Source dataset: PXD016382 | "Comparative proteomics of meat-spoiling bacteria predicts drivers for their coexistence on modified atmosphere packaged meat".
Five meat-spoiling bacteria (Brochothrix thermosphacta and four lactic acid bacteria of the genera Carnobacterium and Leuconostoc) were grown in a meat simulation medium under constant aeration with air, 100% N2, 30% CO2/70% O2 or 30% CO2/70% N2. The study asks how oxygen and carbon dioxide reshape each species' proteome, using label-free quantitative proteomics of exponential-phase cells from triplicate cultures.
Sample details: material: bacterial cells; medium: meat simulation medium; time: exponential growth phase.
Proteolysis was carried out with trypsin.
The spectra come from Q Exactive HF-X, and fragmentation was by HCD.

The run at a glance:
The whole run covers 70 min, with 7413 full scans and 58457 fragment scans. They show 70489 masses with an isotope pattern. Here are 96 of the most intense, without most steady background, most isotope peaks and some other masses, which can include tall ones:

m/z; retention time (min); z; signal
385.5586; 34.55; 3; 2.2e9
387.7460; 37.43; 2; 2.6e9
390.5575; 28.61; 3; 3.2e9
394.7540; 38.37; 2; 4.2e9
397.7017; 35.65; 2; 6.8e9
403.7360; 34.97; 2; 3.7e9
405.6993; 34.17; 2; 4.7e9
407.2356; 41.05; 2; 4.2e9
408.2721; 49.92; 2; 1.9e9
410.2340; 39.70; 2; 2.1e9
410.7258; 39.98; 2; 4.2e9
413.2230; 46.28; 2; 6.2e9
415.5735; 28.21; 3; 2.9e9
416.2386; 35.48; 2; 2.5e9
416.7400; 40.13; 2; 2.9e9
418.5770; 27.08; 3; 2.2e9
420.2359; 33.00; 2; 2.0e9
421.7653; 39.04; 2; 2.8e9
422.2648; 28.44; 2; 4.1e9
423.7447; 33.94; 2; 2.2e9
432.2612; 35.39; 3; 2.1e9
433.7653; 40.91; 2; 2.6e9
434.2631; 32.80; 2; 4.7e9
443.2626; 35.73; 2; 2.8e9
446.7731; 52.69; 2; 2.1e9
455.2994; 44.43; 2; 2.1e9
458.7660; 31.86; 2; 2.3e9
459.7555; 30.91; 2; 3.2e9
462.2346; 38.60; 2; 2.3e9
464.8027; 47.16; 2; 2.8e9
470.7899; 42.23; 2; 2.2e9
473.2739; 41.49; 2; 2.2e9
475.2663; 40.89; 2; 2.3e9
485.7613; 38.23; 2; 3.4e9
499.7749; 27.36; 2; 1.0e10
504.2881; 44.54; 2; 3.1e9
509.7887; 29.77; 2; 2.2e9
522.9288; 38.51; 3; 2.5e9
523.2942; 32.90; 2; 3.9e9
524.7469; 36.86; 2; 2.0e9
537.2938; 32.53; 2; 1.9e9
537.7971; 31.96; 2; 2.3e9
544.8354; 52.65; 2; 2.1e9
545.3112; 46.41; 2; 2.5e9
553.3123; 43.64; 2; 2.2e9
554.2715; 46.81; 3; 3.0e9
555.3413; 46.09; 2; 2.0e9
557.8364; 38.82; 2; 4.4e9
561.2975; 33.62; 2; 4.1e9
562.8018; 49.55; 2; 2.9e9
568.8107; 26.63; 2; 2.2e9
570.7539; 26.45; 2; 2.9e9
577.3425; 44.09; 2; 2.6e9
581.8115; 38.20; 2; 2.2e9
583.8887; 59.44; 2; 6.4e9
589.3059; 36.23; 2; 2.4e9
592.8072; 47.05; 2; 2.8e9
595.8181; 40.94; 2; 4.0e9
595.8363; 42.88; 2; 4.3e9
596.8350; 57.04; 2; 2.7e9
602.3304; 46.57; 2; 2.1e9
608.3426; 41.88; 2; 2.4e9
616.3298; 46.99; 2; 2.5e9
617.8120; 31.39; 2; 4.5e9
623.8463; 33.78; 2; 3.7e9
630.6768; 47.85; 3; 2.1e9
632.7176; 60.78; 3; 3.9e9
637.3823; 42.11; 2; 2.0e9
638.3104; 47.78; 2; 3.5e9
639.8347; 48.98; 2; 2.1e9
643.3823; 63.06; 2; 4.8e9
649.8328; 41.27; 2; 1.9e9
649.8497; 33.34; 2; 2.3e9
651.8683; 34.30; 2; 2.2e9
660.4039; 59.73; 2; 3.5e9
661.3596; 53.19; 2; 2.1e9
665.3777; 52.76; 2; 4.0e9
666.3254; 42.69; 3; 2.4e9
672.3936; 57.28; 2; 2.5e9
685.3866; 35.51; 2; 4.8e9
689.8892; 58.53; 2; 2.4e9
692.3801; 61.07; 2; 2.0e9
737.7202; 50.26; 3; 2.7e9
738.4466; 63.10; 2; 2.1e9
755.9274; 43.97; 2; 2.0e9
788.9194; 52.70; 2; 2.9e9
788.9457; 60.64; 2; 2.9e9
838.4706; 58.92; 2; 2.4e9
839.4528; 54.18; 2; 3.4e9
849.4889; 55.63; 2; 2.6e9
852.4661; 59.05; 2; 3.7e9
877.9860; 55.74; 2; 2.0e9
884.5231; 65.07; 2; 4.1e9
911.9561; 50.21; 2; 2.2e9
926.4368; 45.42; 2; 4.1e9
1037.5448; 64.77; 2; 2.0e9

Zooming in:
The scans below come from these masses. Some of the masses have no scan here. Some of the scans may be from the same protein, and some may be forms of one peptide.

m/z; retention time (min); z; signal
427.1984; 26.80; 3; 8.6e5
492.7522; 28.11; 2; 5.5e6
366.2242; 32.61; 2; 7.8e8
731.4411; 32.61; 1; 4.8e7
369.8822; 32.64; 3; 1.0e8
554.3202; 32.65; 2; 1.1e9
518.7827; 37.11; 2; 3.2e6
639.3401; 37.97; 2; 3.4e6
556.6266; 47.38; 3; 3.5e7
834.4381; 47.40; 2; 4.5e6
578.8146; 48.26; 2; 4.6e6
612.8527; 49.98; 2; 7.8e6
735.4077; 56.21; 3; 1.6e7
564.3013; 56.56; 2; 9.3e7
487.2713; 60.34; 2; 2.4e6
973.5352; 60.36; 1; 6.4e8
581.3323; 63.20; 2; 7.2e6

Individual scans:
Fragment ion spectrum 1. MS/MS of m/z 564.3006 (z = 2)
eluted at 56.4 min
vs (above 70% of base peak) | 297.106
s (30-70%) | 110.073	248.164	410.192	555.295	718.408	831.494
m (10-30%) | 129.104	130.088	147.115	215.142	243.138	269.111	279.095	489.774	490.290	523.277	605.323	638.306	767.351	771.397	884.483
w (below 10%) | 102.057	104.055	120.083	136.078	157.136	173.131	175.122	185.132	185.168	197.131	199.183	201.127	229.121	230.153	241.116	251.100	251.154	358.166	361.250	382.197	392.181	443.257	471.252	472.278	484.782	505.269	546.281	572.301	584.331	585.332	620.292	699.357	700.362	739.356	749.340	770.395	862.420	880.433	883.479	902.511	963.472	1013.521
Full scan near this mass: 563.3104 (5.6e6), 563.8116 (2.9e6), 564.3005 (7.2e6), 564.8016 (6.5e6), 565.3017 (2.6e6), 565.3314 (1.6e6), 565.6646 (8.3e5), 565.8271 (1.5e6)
Explained peaks:
  147.12 y1
  248.16 y2
  361.25 y3
  490.29 y4
  605.32 y5
  718.41 y6
  831.49 y7
  484.78 y8^2
  297.11 b2
  410.19 b3
  523.28 b4
  638.31 b5
  767.35 b6
  880.43 b7
  129.10 y1-18
  130.09 y1-17
  230.15 y2-18
  279.10 b2-18
  392.18 b3-18
  505.27 b4-18
  620.29 b5-18
  749.34 b6-18
  862.42 b7-18
  963.47 b8-18
  269.11 a2
  382.20 a3
  739.36 a6
  555.30 parent-18^2
  197.13 int IT-18
  201.13 int LD-28
  215.14 int IT
  229.12 int LD
  243.14 int EI
  251.15 int HI
  358.17 int LDE
  471.25 int ILDE
  102.06 E immonium
  104.06 M immonium
  110.07 H immonium
First choice: (+27.99)-MHILDEITK (confidence 0.90)
Protein: Large ribosomal subunit protein bL19 (rplS, A0A1D2L9U0)

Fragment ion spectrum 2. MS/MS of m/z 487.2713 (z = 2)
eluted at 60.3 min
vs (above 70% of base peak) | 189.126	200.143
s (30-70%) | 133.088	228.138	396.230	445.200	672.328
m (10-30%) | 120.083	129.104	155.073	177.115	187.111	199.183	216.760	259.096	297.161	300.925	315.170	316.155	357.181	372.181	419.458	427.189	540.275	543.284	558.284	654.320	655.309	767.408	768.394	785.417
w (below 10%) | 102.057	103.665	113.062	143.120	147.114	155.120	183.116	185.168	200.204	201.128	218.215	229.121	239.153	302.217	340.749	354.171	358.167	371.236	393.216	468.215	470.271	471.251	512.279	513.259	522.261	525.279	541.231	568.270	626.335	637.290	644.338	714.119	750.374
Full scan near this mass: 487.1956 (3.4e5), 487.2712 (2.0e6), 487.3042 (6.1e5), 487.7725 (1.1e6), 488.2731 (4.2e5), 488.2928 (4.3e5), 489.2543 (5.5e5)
Explained peaks:
  189.13 y2
  228.14 b2
  315.17 b3
  543.28 b5
  672.33 b6
  785.42 b7
  297.16 b3-18
  396.23 b4-18
  525.28 b5-18
  654.32 b6-18
  655.31 b6-17
  767.41 b7-18
  768.39 b7-17
  200.14 a2
  644.34 a6
  183.12 int IS-18
  187.11 int SV
  201.13 int IS
  229.12 int VE
  259.10 int EE
  316.16 int SVE
  354.17 int EEL-18
  358.17 int VEE
  372.18 int EEL
  445.20 int SVEE
  471.25 int VEEL
  102.06 E immonium
First choice: NISVEELLG (confidence 0.98)
Protein: Small ribosomal subunit protein uS5 (rpsE, A0A1D2L5F4)

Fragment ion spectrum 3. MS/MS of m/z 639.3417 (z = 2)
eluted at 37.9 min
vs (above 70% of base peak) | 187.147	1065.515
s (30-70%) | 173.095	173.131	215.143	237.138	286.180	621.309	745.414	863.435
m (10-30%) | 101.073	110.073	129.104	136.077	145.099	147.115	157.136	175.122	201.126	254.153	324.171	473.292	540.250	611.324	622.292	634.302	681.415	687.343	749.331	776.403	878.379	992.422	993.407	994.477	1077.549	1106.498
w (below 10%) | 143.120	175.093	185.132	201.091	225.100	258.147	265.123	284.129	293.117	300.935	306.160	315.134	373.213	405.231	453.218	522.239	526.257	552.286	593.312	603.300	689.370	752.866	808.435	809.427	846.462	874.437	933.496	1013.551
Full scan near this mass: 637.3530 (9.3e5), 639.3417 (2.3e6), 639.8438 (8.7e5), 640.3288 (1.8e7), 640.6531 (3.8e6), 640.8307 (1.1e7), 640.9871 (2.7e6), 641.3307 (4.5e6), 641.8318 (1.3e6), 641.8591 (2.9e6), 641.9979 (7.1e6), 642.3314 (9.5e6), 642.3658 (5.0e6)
Explained peaks:
  175.12 y1
  745.41 y6
  373.21 y6^2
  846.46 y7
  933.50 y8
  1077.55 y10
  201.13 b2
  258.15 b3
  681.42 y6-64
  1013.55 y10-64
  173.13 a2
First choice: SLGSSTPINM(+15.99)VR (confidence 0.90)
Protein: Small ribosomal subunit protein uS5 (rpsE, A0A1D2L5F4)
Likely interfering peptide: TIAMSSTDGLQR (2+, m/z 640.33): b2 215.14, b3 286.18, y4 473.29, y6 689.37, y7 776.40, y8 863.44, y9 994.48, y10 1065.52

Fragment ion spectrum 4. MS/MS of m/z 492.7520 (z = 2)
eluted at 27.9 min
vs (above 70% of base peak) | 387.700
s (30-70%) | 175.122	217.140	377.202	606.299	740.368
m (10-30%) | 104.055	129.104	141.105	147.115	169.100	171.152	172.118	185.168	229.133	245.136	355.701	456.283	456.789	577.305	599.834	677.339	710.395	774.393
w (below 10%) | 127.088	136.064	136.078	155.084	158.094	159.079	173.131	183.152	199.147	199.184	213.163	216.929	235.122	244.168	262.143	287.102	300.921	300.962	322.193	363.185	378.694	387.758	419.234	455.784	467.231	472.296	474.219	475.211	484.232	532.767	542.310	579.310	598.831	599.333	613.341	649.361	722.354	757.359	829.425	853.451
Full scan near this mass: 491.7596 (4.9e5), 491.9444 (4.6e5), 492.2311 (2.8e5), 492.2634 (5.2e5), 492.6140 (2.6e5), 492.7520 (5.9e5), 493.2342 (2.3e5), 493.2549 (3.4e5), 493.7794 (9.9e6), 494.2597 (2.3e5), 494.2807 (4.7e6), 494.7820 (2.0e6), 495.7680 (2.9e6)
Explained peaks:
  147.12 y1
  577.31 y5
  740.37 y6
  853.45 y7
  245.14 b2
  129.10 y1-18
  722.35 y6-18
  217.14 a2
  484.23 parent-17^2
  104.06 M immonium
  136.08 Y immonium
First choice: MIYTNNTK (confidence 0.70); else something unlisted (confidence 0.30)
Protein: Uncharacterized protein (BTBSAS_10283, A0A2X0PXS6), if the peptide is right

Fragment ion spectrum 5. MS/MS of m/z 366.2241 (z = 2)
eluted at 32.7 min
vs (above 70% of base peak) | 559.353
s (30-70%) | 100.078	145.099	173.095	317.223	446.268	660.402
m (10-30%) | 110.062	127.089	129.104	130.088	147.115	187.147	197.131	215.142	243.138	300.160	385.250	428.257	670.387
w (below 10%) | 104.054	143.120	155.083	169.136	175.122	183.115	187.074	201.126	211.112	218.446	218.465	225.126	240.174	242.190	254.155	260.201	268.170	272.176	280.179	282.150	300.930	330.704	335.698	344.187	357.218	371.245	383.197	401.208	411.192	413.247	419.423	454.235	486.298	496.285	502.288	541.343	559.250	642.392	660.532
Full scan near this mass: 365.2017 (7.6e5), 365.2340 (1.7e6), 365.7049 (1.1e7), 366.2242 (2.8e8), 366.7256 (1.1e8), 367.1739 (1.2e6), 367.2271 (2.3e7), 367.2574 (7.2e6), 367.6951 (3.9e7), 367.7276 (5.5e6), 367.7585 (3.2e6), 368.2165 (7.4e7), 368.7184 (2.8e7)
Explained peaks:
  147.12 y1
  260.20 y2
  317.22 y3
  446.27 y4
  559.35 y5
  280.18 y5^2
  660.40 y6
  330.70 y6^2
  173.10 b2
  129.10 y1-18
  130.09 y1-17
  242.19 y2-18
  428.26 y4-18
  541.34 y5-18
  642.39 y6-18
  155.08 b2-18
  268.17 b3-18
  454.24 b5-18
  145.10 a2
  357.22 parent-18^2
  187.07 int EG
  187.15 int TI-28
  197.13 int TI-18
  215.14 int TI
  225.13 int IE-18
  243.14 int IE
  282.15 int IEG-18
  300.16 int IEG
  344.19 int TIE
  401.21 int TIEG
  413.25 int IEGI
First choice: ATIEGIK (confidence 0.95)
Protein: Small ribosomal subunit protein uS5 (rpsE, A0A1D2L5F4)

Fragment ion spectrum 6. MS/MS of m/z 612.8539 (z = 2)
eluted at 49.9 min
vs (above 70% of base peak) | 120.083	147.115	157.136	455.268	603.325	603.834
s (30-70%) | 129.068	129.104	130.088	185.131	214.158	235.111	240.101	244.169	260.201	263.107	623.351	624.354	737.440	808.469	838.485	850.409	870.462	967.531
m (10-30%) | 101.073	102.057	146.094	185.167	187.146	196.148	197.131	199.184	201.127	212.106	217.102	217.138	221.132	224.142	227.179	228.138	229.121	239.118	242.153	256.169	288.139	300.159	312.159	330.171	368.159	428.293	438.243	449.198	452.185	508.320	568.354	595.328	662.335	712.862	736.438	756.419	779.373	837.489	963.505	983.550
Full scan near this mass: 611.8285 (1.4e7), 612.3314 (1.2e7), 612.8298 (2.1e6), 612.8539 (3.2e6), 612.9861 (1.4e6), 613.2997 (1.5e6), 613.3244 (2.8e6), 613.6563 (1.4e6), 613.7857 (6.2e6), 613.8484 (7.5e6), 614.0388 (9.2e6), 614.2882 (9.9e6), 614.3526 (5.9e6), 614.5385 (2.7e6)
Explained peaks:
  147.12 y1
  244.17 y2
  455.27 y4
  568.35 y5
  756.42 y7
  870.46 y8
  983.55 y9
  242.15 b2
  129.10 y1-18
  130.09 y1-17
  438.24 y4-17
  224.14 b2-18
  101.07 a1
  214.16 a2
First choice: QLLNGMIPNPK (confidence 0.99)
Protein: Uncharacterized protein (BTBSAS_10283, A0A2X0PXS6)
Likely interfering peptide: QQETLDTFLK (2+, m/z 611.83): y2 260.20, y4 508.32, y5 623.35, y6 736.44, y7 837.49

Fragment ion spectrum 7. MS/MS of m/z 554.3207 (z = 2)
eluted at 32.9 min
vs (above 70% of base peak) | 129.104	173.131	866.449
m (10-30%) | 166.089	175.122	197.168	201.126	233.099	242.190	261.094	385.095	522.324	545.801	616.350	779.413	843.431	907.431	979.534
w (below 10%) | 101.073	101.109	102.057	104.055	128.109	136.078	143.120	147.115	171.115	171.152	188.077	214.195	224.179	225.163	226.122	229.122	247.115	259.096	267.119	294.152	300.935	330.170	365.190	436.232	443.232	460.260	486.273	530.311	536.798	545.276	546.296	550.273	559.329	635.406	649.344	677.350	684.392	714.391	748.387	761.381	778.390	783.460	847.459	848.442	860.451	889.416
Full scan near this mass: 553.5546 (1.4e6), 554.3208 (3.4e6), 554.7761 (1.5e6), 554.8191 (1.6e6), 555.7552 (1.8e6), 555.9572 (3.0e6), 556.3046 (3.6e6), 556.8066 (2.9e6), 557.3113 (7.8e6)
Explained peaks:
  175.12 y1
  460.26 y4
  559.33 y5
  616.35 y6
  779.41 y7
  866.45 y8
  979.53 y9
  242.19 b2
  443.23 y4-17
  848.44 y8-18
  224.18 b2-18
  225.16 b2-17
  101.11 a1
  214.20 a2
  545.80 parent-17^2
  102.06 E immonium
  136.08 Y immonium
First choice: KISYGVGVER (confidence 0.99)
Protein: Large ribosomal subunit protein bL19 (rplS, A0A1D2L9U0)

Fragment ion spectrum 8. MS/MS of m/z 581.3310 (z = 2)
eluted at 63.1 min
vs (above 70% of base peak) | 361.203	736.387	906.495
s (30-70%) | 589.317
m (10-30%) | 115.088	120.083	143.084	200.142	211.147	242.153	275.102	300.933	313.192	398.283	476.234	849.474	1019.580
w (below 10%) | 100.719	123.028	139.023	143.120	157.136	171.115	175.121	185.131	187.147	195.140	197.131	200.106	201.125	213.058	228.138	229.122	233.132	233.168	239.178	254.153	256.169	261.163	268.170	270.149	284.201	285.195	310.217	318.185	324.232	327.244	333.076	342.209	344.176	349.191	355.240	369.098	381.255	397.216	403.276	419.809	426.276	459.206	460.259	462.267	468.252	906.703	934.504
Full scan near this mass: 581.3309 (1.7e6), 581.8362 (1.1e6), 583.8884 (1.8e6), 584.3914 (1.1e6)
Explained peaks:
  175.12 y1
  361.20 y2
  476.23 y3
  589.32 y4
  736.39 y5
  849.47 y6
  906.50 y7
  1019.58 y8
  143.08 b2
  256.17 b3
  313.19 b4
  426.28 b5
  344.18 y2-17
  459.21 y3-17
  115.09 a2
  285.20 a4
  398.28 a5
  143.12 int LG-28
  157.14 int AL-28
  171.12 int LG
  185.13 int AL
  201.13 int LD-28
  229.12 int LD
  233.17 int LF-28
  242.15 int ALG
  261.16 int LF
  284.20 int LGL
  318.19 int GLF
  355.24 int ALGL
  120.08 F immonium
First choice: AALGLFLDWR (confidence 0.99)
Protein: Cytochrome bb' ubiquinol oxidase (Subunit I) (cydA, A0A1D2KF79)

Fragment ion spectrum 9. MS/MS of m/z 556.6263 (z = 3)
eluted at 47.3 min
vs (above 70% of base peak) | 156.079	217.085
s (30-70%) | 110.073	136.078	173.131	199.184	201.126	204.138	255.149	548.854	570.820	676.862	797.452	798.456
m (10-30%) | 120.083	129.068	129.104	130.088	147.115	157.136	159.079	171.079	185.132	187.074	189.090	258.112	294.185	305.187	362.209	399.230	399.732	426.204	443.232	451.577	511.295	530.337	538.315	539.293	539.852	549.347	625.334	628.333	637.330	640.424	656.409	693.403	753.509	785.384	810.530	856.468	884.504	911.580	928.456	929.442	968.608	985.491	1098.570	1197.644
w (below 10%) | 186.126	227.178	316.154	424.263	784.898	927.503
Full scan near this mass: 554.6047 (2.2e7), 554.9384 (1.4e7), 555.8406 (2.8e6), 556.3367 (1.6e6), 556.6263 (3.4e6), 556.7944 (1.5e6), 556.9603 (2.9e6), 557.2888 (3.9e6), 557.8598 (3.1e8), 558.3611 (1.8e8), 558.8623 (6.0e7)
Explained peaks:
  156.08 y1
  255.15 y2
  570.82 y10^2
  628.33 y11^2
  676.86 y12^2
  451.58 y12^3
  217.09 b2
  316.15 b3
  985.49 b9
  189.09 a2
  110.07 H immonium
  120.08 F immonium
First choice: TDVPDFRPGDTVIVH (confidence 0.99)
Protein: Large ribosomal subunit protein bL19 (rplS, A0A1D2L9U0)

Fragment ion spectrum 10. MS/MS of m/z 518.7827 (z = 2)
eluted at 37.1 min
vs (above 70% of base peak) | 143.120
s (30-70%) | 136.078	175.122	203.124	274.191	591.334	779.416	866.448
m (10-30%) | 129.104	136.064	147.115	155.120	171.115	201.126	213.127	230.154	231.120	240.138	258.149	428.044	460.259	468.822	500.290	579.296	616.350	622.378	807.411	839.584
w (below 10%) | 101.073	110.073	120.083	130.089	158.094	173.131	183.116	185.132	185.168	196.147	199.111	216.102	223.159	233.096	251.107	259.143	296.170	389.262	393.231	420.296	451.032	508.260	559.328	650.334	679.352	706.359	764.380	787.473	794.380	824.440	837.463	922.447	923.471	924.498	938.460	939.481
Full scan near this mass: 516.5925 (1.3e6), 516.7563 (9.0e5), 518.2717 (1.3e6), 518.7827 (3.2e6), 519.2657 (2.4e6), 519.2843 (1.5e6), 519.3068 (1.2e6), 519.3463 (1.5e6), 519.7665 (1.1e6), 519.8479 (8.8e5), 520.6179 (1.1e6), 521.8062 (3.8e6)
Compared with scan 7, this peptide measures about 71.08 Da lighter. The peaks in common include scan 7's y1, y4, y5, y6, y7 and y8. Shifted by that mass: that scan's b2 to 171.12 (b1 here).
Explained peaks:
  175.12 y1
  460.26 y4
  559.33 y5
  616.35 y6
  779.42 y7
  866.45 y8
  171.12 b1
  258.15 b2
  158.09 y1-17
  240.14 b2-18
  143.12 a1
  230.15 a2
  136.08 Y immonium
First choice: (+57.02)-ISYGVGVER (confidence 0.85); else something unlisted (confidence 0.15)
Protein: Large ribosomal subunit protein bL19 (rplS, A0A1D2L9U0)

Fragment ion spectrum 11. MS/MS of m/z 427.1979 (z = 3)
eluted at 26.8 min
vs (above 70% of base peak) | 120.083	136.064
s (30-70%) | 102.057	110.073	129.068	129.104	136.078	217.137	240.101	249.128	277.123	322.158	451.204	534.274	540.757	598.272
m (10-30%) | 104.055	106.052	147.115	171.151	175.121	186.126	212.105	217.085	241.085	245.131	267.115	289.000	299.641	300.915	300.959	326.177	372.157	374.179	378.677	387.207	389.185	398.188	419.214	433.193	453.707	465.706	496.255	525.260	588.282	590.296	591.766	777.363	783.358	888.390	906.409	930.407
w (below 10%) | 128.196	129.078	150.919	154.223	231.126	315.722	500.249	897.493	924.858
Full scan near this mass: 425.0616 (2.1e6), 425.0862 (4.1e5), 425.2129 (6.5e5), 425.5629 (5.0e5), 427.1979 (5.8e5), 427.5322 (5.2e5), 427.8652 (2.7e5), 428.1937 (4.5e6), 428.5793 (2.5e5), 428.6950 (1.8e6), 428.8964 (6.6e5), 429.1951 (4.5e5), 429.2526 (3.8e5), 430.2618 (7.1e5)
Explained peaks:
  106.05 y1
  372.16 y3
  500.25 y4
  777.36 y7
  389.19 y7^2
  906.41 y8
  453.71 y8^2
  591.77 y10^2
  245.13 b2
  374.18 b3
  217.09 y2-18
  888.39 y8-18
  217.14 a2
  102.06 E immonium
  110.07 H immonium
  120.08 F immonium
  136.08 Y immonium
First choice: PFEEGGYKHES (confidence 0.99)
Protein: Cytochrome bb' ubiquinol oxidase (Subunit I) (cydA, A0A1D2KF79)

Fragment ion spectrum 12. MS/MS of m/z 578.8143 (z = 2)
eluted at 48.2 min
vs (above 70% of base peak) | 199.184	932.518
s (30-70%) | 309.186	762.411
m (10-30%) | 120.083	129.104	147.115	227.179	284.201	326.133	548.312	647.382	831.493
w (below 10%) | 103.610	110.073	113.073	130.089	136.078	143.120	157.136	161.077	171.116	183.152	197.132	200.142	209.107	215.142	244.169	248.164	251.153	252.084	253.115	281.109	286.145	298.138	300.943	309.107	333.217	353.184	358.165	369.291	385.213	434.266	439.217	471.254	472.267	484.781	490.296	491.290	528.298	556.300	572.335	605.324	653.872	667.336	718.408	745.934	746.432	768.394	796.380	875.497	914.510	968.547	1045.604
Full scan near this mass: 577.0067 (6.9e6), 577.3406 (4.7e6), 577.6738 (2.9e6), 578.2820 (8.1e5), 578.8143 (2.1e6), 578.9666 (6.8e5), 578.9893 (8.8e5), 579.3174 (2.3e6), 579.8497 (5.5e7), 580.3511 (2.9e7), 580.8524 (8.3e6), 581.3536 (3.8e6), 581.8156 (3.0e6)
Relative to scan 1, the neutral mass is about 29.03 Da heavier. Shared peaks include scan 1's y1, y2, y4, y5, y6, y7 and y8^2. Shifted by that mass: that scan's b2 to 326.13, b3 to 439.22, b5 to 667.34, b6 to 796.38.
Explained peaks:
  147.12 y1
  248.16 y2
  490.30 y4
  605.32 y5
  718.41 y6
  831.49 y7
  968.55 y8
  484.78 y8^2
  326.13 b2
  439.22 b3
  667.34 b5
  796.38 b6
  129.10 y1-18
  130.09 y1-17
  161.08 a1
  298.14 a2
  110.07 H immonium
First choice: (+57.02)-MHILDEITK (confidence 0.90)
Protein: Large ribosomal subunit protein bL19 (rplS, A0A1D2L9U0)

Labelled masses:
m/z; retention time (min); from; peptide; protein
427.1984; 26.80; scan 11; PFEEGGYKHES; cydA
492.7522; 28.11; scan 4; MIYTNNTK (uncertain); Uncharacterized protein (A0A2X0PXS6), if the peptide is right
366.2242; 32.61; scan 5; ATIEGIK; rpsE
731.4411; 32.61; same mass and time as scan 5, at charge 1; ATIEGIK; rpsE
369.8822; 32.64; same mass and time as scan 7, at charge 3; KISYGVGVER; rplS
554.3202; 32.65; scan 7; KISYGVGVER; rplS
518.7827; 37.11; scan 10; (+57.02)-ISYGVGVER; rplS
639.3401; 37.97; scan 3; SLGSSTPINM(+15.99)VR; rpsE
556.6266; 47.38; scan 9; TDVPDFRPGDTVIVH; rplS
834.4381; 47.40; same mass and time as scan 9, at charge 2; TDVPDFRPGDTVIVH; rplS
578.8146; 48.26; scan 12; (+57.02)-MHILDEITK; rplS
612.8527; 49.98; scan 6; QLLNGMIPNPK; Uncharacterized protein (A0A2X0PXS6)
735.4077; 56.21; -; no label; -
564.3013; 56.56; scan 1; (+27.99)-MHILDEITK; rplS
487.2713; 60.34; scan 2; NISVEELLG; rpsE
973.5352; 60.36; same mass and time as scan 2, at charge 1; NISVEELLG; rpsE
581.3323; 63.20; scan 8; AALGLFLDWR; cydA

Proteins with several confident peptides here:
- Scans 1, 7, 9, 10 and 12: 4 peptides of Large ribosomal subunit protein bL19 (rplS, A0A1D2L9U0). These scans cover residues 1-9, 14-28 and 62-71 of its 114 residues.
- Scans 2, 3 and 5: 3 peptides of Small ribosomal subunit protein uS5 (rpsE, A0A1D2L5F4). These scans cover residues 128-146 and 159-167 of its 167 residues.
- Scans 8 and 11: 2 peptides of Cytochrome bb' ubiquinol oxidase (Subunit I) (cydA, A0A1D2KF79). These scans cover residues 350-359 and 462-472 of its 472 residues.